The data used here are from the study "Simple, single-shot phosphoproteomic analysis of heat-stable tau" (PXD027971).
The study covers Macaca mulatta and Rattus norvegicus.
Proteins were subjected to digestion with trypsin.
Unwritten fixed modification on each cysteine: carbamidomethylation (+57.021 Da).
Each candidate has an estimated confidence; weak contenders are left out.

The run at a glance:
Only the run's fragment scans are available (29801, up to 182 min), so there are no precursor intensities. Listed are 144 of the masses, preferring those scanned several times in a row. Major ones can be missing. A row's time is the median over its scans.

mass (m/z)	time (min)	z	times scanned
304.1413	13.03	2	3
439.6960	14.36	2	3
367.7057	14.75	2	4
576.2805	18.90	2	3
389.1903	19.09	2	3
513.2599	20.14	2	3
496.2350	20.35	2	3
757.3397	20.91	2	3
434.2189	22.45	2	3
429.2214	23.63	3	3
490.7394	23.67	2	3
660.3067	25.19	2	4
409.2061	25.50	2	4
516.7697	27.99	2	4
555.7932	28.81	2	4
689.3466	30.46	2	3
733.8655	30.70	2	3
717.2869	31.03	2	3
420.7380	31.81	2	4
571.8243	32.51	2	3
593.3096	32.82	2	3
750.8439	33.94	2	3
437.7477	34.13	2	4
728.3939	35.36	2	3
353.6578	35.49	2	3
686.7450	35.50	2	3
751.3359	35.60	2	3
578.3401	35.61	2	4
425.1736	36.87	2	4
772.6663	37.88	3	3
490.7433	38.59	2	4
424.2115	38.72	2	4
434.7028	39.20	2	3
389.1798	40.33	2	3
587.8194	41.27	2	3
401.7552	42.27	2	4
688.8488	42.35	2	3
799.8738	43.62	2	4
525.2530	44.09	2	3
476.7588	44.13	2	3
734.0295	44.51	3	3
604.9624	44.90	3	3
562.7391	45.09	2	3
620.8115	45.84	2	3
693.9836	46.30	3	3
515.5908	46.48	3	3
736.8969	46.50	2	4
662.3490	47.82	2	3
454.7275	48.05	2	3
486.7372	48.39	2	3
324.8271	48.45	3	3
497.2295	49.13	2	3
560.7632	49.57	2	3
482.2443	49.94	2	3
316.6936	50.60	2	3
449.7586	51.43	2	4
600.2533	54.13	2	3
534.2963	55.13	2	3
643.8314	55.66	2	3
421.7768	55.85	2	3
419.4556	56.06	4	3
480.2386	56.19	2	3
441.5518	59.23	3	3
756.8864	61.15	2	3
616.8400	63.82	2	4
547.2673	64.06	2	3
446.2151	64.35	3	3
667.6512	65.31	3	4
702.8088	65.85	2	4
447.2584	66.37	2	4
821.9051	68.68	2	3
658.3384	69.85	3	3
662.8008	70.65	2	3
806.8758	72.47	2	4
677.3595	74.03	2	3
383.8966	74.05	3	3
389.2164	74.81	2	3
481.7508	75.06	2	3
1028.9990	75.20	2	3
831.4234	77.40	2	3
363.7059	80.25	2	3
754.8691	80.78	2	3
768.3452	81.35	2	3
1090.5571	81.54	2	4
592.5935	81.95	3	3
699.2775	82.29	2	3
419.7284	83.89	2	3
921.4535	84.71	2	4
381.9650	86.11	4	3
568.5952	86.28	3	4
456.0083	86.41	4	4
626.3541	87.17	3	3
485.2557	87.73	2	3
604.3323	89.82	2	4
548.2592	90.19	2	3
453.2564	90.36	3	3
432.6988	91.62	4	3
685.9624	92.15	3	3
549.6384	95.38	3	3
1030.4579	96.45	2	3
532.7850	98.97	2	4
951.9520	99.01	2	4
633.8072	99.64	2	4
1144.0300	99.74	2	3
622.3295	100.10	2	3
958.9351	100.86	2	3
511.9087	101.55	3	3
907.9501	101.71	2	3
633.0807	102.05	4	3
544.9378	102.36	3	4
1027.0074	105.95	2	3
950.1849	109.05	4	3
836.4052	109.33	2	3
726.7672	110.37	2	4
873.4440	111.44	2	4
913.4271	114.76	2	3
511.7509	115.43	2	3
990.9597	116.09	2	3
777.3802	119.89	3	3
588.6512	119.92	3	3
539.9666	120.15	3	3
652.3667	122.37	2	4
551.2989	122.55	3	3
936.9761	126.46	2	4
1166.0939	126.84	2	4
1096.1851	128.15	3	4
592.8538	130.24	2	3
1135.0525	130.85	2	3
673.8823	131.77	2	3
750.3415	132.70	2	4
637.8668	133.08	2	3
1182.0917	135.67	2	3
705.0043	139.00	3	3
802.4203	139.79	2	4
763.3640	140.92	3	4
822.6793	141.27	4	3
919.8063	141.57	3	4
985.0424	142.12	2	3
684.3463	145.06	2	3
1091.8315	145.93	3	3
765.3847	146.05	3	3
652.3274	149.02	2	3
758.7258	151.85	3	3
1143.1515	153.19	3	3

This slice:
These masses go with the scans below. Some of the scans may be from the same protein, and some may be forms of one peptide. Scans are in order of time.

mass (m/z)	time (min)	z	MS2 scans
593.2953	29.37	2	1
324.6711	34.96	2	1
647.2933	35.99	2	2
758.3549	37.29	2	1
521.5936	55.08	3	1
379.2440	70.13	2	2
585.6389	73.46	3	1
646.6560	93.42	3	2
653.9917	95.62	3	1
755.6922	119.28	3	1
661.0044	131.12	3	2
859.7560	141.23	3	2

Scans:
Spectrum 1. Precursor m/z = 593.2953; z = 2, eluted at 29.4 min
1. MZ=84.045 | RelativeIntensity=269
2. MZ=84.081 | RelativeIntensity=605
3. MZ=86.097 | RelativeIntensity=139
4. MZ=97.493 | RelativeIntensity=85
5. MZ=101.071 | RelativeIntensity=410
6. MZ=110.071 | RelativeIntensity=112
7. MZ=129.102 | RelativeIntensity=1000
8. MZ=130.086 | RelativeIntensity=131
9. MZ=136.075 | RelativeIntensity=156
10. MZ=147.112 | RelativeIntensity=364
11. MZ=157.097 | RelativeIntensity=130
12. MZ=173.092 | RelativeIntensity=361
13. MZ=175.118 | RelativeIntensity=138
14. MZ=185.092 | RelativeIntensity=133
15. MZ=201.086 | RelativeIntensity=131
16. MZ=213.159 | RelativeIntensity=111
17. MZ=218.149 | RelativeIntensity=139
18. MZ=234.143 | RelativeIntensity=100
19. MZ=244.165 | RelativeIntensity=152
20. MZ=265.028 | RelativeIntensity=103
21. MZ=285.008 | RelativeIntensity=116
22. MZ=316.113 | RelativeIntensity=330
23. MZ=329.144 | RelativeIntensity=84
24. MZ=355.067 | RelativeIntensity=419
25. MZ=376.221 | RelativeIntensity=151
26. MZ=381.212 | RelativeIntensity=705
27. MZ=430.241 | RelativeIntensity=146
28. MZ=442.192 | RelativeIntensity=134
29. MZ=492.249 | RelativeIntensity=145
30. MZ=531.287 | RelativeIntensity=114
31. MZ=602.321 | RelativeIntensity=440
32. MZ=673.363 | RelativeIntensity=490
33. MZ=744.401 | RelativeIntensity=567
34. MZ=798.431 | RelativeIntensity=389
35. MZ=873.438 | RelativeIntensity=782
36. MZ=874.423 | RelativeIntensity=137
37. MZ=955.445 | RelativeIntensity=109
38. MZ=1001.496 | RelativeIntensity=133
Suggested sequence: SPQEAAATPGTR (0.99)
Protein: CRACD like (CRACDL, A0A1D5Q703)
What each peak is: y1 +R (175.118), y4 +PGT (430.241), y5 +T (531.287), y6 +A (602.321), y7 +A (673.363), y8 +A (744.401), y9 +E (873.438), y10 +Q (1001.496), b2 +SP (185.092), b4 +QE (442.192), y10-H2O 2+ (492.249), a2 (157.097), int. QEA (329.144), Imm-E-H2O (84.045), Imm-Q (101.071)

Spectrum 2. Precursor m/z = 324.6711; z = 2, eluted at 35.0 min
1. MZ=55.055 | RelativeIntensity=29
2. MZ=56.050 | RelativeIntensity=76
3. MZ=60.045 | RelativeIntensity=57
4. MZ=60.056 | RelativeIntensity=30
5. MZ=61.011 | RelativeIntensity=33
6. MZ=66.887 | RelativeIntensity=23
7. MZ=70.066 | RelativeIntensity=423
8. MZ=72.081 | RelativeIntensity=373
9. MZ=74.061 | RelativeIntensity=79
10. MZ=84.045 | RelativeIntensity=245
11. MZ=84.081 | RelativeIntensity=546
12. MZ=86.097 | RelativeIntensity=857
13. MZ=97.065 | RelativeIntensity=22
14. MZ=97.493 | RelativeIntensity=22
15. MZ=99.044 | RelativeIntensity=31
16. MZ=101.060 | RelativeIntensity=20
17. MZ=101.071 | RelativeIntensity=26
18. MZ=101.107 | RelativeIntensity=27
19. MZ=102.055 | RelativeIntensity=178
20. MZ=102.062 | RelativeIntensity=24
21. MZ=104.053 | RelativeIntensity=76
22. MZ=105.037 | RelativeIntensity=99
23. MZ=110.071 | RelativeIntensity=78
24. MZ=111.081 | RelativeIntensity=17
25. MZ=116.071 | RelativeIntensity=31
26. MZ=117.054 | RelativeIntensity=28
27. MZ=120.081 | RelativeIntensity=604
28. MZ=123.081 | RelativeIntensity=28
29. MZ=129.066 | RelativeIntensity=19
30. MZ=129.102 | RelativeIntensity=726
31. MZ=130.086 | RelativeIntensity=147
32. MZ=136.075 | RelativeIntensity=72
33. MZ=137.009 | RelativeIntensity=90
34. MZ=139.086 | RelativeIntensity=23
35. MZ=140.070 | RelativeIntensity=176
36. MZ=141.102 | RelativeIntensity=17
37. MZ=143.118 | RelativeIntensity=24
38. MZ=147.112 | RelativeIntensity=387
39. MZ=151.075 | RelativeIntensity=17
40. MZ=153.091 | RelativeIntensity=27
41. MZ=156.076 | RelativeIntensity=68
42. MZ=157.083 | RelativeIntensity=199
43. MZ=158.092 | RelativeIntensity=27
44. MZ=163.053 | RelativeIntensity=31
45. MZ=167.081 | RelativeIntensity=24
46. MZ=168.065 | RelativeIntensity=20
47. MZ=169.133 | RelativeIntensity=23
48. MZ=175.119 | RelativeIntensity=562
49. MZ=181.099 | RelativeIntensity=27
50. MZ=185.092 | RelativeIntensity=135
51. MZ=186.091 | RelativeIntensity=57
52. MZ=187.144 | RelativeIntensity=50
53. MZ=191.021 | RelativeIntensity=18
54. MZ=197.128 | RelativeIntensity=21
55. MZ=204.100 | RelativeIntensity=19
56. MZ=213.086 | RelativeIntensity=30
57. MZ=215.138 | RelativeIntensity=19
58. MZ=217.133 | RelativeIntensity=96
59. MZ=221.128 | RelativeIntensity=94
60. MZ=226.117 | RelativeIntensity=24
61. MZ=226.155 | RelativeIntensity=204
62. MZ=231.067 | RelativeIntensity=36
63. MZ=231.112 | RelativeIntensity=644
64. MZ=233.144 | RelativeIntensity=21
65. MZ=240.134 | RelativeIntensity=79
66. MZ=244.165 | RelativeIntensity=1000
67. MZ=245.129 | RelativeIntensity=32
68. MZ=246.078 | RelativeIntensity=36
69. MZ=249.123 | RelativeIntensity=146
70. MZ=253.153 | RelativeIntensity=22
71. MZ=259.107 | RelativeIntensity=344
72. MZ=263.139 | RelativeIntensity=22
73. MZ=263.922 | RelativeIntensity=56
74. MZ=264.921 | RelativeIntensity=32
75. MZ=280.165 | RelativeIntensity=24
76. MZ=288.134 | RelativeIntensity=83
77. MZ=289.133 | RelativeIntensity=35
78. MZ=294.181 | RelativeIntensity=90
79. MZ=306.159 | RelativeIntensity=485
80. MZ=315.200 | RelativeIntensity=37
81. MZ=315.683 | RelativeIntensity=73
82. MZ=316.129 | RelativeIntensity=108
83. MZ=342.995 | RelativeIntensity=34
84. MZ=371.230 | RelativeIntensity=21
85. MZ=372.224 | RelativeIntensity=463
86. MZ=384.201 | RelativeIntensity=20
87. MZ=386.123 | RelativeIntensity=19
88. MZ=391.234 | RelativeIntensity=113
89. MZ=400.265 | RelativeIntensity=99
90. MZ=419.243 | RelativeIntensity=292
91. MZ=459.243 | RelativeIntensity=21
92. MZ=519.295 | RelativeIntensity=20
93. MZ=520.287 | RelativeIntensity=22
Suggested sequence: no confident match

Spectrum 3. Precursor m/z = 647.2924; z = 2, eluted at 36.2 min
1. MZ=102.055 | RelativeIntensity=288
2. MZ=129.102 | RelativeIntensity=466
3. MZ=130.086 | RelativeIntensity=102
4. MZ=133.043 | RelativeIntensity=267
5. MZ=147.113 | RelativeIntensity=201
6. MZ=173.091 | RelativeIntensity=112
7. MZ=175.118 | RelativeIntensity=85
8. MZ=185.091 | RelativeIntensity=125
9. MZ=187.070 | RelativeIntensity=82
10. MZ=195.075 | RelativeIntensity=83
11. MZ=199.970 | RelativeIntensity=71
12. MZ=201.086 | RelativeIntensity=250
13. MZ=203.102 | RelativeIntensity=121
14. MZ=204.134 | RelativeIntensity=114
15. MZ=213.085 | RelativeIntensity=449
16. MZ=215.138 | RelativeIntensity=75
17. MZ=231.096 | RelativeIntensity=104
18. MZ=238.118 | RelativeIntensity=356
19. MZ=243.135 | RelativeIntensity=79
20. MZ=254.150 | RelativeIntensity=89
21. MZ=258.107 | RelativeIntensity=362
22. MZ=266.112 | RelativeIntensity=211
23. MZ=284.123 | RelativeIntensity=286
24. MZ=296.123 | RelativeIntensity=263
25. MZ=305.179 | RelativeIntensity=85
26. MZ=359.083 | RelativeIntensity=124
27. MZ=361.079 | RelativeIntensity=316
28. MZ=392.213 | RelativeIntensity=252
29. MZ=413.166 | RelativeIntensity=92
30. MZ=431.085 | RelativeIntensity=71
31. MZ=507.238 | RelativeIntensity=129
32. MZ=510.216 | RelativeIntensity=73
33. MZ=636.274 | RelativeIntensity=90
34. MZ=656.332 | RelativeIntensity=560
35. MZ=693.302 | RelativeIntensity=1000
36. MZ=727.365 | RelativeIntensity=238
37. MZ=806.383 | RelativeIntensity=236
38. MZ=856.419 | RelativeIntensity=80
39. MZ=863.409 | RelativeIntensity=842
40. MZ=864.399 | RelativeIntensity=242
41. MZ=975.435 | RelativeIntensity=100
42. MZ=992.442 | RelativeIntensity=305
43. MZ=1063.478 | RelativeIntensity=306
Suggested sequence: ETAEGLGEDSTGK (0.99)
Protein: CRACD like (CRACDL, A0A1D5Q703)
What each peak is: y1 +K (147.113), y2 +G (204.134), y3 +T (305.179), y4 +S (392.213), y5 +D (507.238), y6 +E (636.274), y7 +G (693.302), y8 +L (806.383), y9 +G (863.409), y10 +E (992.442), y11 +A (1063.478), b2 +ET (231.096), y1-H2O (129.102), y1-NH3 (130.086), y10-NH3 (975.435), b2-H2O (213.085), b3-H2O (284.123), b4-H2O (413.166), a1 (102.055), a2 (203.102), int. TA (173.091), int. EG (187.070), int. AE (201.086), int. AEG (258.107)

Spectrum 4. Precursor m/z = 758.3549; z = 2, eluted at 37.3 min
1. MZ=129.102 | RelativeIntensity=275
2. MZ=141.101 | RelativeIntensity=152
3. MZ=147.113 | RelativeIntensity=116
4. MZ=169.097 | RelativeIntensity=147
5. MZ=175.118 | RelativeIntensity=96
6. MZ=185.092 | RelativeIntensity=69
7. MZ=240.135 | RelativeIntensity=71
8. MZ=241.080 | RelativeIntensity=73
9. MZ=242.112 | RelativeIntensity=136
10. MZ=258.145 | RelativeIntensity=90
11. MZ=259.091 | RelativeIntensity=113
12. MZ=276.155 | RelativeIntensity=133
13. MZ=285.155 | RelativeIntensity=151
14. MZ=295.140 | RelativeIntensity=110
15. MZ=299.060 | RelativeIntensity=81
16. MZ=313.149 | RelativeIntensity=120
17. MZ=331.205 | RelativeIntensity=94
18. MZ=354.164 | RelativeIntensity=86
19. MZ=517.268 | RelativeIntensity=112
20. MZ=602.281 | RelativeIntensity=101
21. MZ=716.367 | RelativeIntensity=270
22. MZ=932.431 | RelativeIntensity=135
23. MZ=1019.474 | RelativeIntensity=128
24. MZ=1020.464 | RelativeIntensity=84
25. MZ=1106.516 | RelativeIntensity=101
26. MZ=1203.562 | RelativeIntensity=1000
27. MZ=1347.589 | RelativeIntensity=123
Suggested sequence: APGSPSSSEGAAGEGVR (0.99)
Protein: RCSD domain containing 1 (RCSD1, A0A1D5R8U2)
What each peak is: y1 +R (175.118), y3 +GV (331.205), y5 +GE (517.268), y8 +GAA (716.367), y10 +SE (932.431), y11 +S (1019.474), y12 +S (1106.516), y13 +P (1203.562), y13 2+ (602.281), y15 +GS (1347.589), b2 +AP (169.097), b4 +GS (313.149), b4-H2O (295.140), a2 (141.101), a4 (285.155), int. SP (185.092), int. PGS (242.112)

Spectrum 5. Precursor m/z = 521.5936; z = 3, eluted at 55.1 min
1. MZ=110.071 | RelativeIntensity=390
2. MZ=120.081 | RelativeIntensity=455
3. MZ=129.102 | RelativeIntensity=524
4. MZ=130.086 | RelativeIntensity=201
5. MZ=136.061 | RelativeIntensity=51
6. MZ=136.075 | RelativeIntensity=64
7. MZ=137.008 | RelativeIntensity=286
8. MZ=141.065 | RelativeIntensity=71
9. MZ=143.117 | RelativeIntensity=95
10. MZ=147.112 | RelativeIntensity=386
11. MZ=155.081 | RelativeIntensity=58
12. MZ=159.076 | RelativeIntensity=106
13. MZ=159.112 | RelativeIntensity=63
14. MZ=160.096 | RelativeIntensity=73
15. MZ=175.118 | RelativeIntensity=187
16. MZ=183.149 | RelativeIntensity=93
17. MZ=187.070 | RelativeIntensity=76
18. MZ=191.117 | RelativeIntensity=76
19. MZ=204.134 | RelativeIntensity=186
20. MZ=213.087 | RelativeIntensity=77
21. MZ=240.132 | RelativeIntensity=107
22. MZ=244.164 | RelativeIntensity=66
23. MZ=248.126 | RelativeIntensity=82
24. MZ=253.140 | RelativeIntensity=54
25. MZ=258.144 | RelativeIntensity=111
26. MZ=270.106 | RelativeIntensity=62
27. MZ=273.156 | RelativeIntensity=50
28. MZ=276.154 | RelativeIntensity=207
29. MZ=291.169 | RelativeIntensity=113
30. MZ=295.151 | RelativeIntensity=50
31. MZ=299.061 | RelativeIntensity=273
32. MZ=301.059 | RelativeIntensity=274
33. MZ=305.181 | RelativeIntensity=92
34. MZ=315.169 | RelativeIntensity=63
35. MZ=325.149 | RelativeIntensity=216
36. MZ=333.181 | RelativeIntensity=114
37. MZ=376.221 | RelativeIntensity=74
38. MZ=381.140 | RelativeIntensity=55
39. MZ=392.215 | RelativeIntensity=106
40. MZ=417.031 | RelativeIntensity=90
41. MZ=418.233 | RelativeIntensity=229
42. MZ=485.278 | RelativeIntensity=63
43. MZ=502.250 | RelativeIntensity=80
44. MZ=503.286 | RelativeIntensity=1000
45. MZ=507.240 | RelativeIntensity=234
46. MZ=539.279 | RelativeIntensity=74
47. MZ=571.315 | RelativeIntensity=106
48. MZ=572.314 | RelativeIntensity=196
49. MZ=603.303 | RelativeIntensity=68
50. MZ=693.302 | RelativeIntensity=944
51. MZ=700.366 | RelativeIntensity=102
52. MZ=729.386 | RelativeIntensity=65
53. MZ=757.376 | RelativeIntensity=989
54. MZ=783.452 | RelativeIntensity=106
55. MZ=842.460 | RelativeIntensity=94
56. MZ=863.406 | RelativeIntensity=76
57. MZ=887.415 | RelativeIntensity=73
Against scan 3, the neutral mass is about 269.19 Da heavier. Recurring here: scan 3's y1, y2, y3, y4, y5, y7 and y9.
Suggested sequence: LRETAEGLGEDSTGK (0.99)
Protein: CRACD like (CRACDL, A0A1D5Q703)
What each peak is: y1 +K (147.112), y2 +G (204.134), y3 +T (305.181), y4 +S (392.215), y5 +D (507.240), y7 +GE (693.302), y9 +GL (863.406), b5 (571.315), b6 +E (700.366), b7 +G (757.376), y1-H2O (129.102), y1-NH3 (130.086), b3-H2O 2+ (191.117), a7 (729.386)

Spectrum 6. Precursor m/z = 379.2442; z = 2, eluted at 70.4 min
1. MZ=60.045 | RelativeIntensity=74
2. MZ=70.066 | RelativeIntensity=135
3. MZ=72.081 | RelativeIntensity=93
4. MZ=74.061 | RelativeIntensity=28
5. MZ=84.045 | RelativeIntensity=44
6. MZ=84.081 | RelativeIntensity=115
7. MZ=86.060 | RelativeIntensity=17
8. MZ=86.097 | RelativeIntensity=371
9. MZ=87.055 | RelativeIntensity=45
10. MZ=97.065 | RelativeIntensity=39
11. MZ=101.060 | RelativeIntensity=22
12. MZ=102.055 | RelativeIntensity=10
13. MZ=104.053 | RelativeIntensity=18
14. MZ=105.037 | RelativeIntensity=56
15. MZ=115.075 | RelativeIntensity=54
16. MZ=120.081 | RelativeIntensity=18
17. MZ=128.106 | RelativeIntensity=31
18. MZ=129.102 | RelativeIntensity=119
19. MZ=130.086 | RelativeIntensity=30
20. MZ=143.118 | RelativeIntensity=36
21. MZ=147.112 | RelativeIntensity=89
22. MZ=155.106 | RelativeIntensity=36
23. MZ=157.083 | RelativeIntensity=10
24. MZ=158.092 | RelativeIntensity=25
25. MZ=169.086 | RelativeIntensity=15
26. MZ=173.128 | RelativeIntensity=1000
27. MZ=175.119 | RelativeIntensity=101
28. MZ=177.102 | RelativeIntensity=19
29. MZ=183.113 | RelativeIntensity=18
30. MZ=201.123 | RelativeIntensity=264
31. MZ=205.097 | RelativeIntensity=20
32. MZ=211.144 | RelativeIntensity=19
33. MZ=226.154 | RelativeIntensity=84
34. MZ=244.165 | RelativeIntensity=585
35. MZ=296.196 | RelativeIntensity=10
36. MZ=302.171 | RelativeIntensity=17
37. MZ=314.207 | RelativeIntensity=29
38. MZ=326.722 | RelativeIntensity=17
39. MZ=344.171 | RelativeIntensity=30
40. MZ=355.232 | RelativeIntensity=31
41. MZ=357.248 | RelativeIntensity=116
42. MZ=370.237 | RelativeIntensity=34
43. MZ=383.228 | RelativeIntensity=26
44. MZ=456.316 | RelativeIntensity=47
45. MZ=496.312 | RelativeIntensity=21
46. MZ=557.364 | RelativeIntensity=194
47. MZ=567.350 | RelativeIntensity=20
Suggested sequence: SLTVLPK (0.80)
Protein: CRACD like (CRACDL, A0A1D5Q703), if the peptide is right
What each peak is: y1 +K (147.112), y2 +P (244.165), y3 +L (357.248), y4 +V (456.316), y5 +T (557.364), b2 +SL (201.123), b3 +T (302.171), y1-H2O (129.102), y1-NH3 (130.086), y2-H2O (226.154), y6-H2O 2+ (326.722), b2-H2O (183.113), b4-H2O (383.228), b5-H2O (496.312), a1 (60.045), a2 (173.128), prec-H2O 2+ (370.237), int. LP (211.144), int. LTV-H2O (296.196), int. LTV (314.207), Imm-P (70.066), Imm-V (72.081), Imm-T (74.061), Imm-K-NH3 (84.081), Imm-L/I (86.097)

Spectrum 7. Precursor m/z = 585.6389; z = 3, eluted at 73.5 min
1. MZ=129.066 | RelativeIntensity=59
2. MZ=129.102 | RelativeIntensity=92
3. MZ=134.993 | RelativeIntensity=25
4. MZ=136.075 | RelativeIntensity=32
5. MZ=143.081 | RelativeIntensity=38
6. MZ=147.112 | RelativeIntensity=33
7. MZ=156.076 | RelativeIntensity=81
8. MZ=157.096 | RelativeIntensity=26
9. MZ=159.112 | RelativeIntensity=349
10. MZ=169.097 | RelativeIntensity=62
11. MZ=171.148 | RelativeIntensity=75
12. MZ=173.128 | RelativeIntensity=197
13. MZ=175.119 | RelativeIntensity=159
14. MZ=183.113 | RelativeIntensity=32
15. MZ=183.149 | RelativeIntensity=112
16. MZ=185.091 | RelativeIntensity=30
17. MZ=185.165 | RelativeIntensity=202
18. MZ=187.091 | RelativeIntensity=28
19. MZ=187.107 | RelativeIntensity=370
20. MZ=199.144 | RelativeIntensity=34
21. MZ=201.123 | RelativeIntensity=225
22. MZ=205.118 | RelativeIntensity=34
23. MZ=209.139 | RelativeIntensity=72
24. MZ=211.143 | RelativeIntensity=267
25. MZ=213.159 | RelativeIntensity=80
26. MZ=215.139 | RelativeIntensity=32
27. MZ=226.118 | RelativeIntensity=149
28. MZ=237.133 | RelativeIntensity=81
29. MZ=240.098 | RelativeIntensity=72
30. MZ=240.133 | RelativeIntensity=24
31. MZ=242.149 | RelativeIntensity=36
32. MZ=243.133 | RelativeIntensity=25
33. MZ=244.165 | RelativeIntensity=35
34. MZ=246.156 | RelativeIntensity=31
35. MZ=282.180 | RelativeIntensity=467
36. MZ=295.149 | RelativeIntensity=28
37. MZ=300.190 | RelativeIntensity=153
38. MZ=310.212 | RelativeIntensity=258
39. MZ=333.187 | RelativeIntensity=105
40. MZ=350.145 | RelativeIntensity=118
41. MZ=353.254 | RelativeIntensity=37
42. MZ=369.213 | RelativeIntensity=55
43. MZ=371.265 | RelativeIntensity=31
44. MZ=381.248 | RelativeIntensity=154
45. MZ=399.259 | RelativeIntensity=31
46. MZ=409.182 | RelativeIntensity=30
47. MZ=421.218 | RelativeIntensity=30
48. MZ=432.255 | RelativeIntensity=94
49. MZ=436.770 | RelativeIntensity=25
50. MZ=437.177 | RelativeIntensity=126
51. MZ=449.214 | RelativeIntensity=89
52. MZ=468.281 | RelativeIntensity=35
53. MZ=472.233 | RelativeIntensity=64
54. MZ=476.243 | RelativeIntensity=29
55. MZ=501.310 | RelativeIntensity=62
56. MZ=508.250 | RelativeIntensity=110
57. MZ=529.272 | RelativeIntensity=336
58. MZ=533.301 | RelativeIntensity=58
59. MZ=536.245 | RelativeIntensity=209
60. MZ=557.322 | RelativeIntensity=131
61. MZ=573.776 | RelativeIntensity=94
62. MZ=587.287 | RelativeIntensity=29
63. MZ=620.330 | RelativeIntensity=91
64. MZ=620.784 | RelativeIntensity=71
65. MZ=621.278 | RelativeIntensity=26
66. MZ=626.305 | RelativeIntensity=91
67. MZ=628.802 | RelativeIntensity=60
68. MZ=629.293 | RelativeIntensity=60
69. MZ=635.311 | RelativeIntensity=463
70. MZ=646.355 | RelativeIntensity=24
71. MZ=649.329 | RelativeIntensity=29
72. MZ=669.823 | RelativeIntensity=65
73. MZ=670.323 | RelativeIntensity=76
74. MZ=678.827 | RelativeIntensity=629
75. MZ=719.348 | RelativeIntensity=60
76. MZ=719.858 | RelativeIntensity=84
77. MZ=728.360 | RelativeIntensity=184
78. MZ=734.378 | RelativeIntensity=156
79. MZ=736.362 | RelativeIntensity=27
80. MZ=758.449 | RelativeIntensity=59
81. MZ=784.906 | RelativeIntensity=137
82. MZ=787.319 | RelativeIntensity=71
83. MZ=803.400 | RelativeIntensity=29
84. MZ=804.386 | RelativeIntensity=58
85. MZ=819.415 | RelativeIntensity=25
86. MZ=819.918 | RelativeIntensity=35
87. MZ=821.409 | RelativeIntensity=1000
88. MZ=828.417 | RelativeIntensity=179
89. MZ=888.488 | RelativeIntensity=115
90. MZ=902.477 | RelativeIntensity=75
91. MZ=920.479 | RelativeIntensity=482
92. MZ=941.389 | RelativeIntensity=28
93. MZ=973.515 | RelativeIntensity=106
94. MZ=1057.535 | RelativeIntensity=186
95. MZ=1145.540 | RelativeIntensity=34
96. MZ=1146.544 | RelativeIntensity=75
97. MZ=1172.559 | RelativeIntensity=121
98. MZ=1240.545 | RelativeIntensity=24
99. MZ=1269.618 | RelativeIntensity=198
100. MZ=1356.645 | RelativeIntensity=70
Suggested sequence: VSLVSPDHVSNSTVSAR (0.99)
Protein: a variant or close relative of CRACD like (CRACDL, A0A1D5Q703)
What each peak is: y1 +R (175.119), y2 +A (246.156), y3 +S (333.187), y4 +V (432.255), y5 +T (533.301), y6 +S (620.330), y7 +N (734.378), y8 +S (821.409), y9 +V (920.479), y10 +H (1057.535), y10 2+ (529.272), y11 +D (1172.559), y12 +P (1269.618), y12 2+ (635.311), y13 +S (1356.645), y13 2+ (678.827), y14 2+ +V (728.360), y15 2+ +L (784.906), y16 2+ +S (828.417), b2 +VS (187.107), b3 +L (300.190), b4 +V (399.259), y8-H2O (803.400), y8-NH3 (804.386), y12-H2O 2+ (626.305), y13-H2O 2+ (669.823), y16-H2O 2+ (819.415), b2-H2O (169.097), b3-H2O (282.180), b4-H2O (381.248), b5-H2O (468.281), a2 (159.112), a4 (371.265), int. SP-CO (157.096), int. SL-CO (173.128), int. SL-H2O (183.113), int. SP (185.091), int. LV-CO (185.165), int. SL (201.123), int. HV-CO (209.139), int. LV (213.159), int. HV (237.133), int. PDH (350.145), int. SPDH (437.177), int. PDHV (449.214), int. PDHVS (536.245), y13-H2O 2+ M+1 (670.323), y16-H2O 2+ M+1 (819.918)

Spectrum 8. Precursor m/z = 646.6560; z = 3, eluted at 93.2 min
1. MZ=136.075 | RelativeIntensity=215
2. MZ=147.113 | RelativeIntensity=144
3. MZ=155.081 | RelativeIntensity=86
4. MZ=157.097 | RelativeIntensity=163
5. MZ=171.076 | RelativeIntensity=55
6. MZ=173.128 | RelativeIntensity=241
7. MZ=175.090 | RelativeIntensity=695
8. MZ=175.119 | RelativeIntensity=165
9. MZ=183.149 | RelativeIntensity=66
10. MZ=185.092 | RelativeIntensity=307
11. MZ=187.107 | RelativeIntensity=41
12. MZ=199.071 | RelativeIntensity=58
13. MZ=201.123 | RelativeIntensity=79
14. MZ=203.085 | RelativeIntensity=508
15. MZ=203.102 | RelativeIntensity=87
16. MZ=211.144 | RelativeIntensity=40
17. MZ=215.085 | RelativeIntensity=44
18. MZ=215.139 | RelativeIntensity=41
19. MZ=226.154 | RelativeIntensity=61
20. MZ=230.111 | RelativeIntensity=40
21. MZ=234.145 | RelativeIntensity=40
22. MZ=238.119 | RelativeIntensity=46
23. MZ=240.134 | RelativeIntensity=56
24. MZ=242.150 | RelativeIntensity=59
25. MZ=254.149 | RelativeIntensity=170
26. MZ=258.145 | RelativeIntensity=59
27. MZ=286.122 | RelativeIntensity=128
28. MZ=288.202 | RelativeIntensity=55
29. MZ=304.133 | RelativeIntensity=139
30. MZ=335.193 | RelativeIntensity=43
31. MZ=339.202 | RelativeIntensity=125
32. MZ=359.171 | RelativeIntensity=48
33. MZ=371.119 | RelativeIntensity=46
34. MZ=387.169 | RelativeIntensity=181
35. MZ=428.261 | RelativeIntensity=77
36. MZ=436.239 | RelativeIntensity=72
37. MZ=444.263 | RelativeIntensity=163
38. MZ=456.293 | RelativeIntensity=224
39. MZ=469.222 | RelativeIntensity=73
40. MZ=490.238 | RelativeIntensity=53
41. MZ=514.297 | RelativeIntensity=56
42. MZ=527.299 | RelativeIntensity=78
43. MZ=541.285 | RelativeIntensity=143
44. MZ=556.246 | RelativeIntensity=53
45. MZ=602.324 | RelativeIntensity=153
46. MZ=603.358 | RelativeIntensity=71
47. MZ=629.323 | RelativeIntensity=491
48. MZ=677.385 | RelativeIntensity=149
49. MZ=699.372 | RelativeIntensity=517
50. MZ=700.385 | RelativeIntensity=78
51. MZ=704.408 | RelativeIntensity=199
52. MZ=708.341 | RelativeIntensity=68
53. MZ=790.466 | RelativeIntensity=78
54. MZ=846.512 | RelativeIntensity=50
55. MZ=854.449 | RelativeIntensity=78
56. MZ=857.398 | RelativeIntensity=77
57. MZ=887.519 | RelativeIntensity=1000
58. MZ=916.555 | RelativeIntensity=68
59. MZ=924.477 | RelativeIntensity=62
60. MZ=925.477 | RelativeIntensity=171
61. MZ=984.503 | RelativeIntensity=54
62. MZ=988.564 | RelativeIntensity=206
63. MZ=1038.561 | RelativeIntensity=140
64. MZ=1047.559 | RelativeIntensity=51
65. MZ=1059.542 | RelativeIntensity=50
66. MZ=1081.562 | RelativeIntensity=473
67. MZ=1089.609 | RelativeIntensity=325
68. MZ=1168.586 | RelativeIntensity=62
Suggested sequence: AMVSPFHSPPSTPSSPGVR (0.90)
Protein: RCSD domain containing 1 (RCSD1, A0A1D5R8U2)
What each peak is: y1 +R (175.119), y4 +PGV (428.261), y6 +SS (602.324), y7 +P (699.372), y10 +PST (984.503), y11 +P (1081.562), y11 2+ (541.285), y12 +S (1168.586), b2 +AM (203.085), b8 (857.398), a2 (175.090), int. PGV (254.149), int. SPFH (469.222)

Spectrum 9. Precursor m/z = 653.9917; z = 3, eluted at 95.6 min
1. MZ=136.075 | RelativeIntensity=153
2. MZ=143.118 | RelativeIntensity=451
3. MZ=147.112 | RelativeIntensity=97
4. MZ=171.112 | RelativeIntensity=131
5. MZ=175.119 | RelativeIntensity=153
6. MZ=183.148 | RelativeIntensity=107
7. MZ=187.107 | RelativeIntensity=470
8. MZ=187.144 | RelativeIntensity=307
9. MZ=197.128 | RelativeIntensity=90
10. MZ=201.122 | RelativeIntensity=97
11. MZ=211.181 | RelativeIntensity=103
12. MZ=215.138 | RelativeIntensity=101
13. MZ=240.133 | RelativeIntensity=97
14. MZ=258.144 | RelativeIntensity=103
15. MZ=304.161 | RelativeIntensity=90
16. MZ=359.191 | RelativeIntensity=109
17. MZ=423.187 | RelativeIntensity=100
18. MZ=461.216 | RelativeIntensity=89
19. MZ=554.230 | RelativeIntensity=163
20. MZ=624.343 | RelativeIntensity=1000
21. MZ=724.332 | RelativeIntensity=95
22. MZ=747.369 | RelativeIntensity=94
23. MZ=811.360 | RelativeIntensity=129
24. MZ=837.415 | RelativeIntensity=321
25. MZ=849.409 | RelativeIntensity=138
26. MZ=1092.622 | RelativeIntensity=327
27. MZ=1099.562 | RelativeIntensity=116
Suggested sequence: GISLSHQNLAQSAVMM(ox)EK (0.80); GISLSHQNLAQSAVM(ox)MEK (0.10)
Protein: CRACD like (CRACDL, A0A1D5Q703)
What each peak is (best match): y1 +K (147.112), y3 +M(ox)E (423.187), y4 +M (554.230), y6 +AV (724.332), y7 +S (811.360), b2 +GI (171.112), b3 +S (258.144), b8 (837.415), y3-CH4SO (359.191), y7-CH4SO (747.369), b3-H2O (240.133), a2 (143.118)

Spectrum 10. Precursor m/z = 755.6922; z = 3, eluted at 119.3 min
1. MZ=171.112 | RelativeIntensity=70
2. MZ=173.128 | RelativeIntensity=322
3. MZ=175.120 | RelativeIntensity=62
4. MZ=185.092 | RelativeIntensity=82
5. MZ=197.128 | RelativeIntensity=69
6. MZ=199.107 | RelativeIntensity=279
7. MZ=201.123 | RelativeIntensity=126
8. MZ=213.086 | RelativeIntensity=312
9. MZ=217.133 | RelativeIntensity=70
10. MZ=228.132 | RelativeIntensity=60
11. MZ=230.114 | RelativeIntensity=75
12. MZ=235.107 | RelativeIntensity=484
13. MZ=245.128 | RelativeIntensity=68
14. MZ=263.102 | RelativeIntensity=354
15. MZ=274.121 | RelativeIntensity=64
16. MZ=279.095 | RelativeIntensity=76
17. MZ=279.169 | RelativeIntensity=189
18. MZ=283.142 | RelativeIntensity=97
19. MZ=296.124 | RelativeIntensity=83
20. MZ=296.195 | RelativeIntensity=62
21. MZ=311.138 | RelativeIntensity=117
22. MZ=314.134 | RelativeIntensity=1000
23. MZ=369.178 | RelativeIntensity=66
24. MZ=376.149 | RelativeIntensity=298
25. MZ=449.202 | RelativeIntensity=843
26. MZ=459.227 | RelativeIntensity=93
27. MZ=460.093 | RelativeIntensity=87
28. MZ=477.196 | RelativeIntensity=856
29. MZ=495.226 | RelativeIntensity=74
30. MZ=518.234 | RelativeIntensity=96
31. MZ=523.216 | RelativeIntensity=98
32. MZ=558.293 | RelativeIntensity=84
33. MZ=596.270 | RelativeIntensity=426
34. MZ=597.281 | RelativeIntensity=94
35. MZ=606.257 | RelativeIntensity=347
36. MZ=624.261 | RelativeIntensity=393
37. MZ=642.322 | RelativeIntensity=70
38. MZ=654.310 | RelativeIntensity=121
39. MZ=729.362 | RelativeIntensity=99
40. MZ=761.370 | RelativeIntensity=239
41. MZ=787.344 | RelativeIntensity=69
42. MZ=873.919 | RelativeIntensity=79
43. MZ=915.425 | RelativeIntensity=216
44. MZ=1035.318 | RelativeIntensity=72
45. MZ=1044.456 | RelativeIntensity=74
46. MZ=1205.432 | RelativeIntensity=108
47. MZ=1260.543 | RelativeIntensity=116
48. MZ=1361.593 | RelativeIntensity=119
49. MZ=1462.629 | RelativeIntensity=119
Suggested sequence: not identified

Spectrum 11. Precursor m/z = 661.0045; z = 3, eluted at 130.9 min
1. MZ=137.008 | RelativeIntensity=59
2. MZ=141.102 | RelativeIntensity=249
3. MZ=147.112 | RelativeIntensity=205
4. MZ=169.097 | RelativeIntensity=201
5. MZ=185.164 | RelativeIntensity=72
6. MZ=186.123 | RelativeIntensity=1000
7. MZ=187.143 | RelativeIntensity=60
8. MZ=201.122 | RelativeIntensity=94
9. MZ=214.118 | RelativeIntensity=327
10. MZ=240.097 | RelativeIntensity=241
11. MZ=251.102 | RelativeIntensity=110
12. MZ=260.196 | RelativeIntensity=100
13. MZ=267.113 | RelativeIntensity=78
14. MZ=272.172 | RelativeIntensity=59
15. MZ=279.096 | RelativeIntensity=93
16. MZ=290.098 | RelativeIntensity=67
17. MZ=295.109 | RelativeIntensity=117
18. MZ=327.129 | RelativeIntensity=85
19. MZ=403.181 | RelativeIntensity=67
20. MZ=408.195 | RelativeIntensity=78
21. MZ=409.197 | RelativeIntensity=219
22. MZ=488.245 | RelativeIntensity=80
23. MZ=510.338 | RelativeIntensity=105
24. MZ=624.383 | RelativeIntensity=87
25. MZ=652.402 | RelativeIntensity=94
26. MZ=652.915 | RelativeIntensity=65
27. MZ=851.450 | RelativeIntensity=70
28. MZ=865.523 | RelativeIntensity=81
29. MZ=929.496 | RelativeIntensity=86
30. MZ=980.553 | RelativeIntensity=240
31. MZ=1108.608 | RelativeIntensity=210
Suggested sequence: NVEQSSDLQDQLNHLLK (0.99)
Protein: BLOC-1-related complex subunit 7 (BORCS7, G7N115)
What each peak is: y1 +K (147.112), y2 +L (260.196), y3 2+ +L (187.143), y4 +H (510.338), y5 +N (624.383), y7 +QL (865.523), y8 +D (980.553), y9 +Q (1108.608), b2 +NV (214.118), a2 (186.123), int. SSD (290.098), int. SSDL (403.181)

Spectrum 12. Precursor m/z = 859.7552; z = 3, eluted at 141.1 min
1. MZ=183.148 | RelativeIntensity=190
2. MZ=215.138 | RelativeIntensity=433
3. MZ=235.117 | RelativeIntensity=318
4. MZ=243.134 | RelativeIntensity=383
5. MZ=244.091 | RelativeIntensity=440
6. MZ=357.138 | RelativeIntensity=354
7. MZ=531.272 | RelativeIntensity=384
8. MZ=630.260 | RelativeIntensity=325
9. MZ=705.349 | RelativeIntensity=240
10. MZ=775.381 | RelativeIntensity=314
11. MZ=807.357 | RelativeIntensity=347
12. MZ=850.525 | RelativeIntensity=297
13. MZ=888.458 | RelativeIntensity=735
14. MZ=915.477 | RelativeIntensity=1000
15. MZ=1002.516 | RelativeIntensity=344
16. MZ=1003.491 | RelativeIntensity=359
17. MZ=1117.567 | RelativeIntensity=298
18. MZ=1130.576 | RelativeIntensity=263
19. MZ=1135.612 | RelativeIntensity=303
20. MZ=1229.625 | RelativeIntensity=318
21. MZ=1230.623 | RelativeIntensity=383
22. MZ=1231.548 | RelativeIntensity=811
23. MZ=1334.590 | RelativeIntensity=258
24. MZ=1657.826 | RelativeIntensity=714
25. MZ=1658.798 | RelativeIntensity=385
Suggested sequence: IEDSQPHIPLIDDTDLEEDAALK (0.90)
Protein: Plasma membrane calcium-transporting ATPase 2 (Atp2b2, P11506, Rattus norvegicus)
What each peak is: y7 (775.381), y8 +L (888.458), y9 +D (1003.491), y12 +DDT (1334.590), y15 +PLI (1657.826), b2 +IE (243.134), b7 (807.357), b10 +IPL (1130.576), a2 (215.138)

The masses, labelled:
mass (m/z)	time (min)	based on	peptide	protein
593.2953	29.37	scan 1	SPQEAAATPGTR	CRACDL
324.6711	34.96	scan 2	not assigned	-
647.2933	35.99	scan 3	ETAEGLGEDSTGK	CRACDL
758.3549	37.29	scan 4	APGSPSSSEGAAGEGVR	RCSD1
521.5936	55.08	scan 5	LRETAEGLGEDSTGK	CRACDL
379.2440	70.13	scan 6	SLTVLPK (uncertain)	CRACDL, if the peptide is right
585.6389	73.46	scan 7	VSLVSPDHVSNSTVSAR	a variant or close relative of CRACDL
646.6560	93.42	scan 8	AMVSPFHSPPSTPSSPGVR	RCSD1
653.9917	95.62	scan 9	GISLSHQNLAQSAVMM(ox)EK (site uncertain)	CRACDL
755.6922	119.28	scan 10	not assigned	-
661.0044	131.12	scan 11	NVEQSSDLQDQLNHLLK	BORCS7
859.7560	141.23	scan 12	IEDSQPHIPLIDDTDLEEDAALK	Atp2b2

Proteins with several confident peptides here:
- Scans 1, 3, 5, 7 and 9: 5 peptides of CRACD like (CRACDL, A0A1D5Q703) or of its close relatives. Scan 6 may belong here too.
- Scans 4 and 8: 2 peptides of RCSD domain containing 1 (RCSD1, A0A1D5R8U2). These scans cover residues 113-131 and 213-229 of its 416 residues.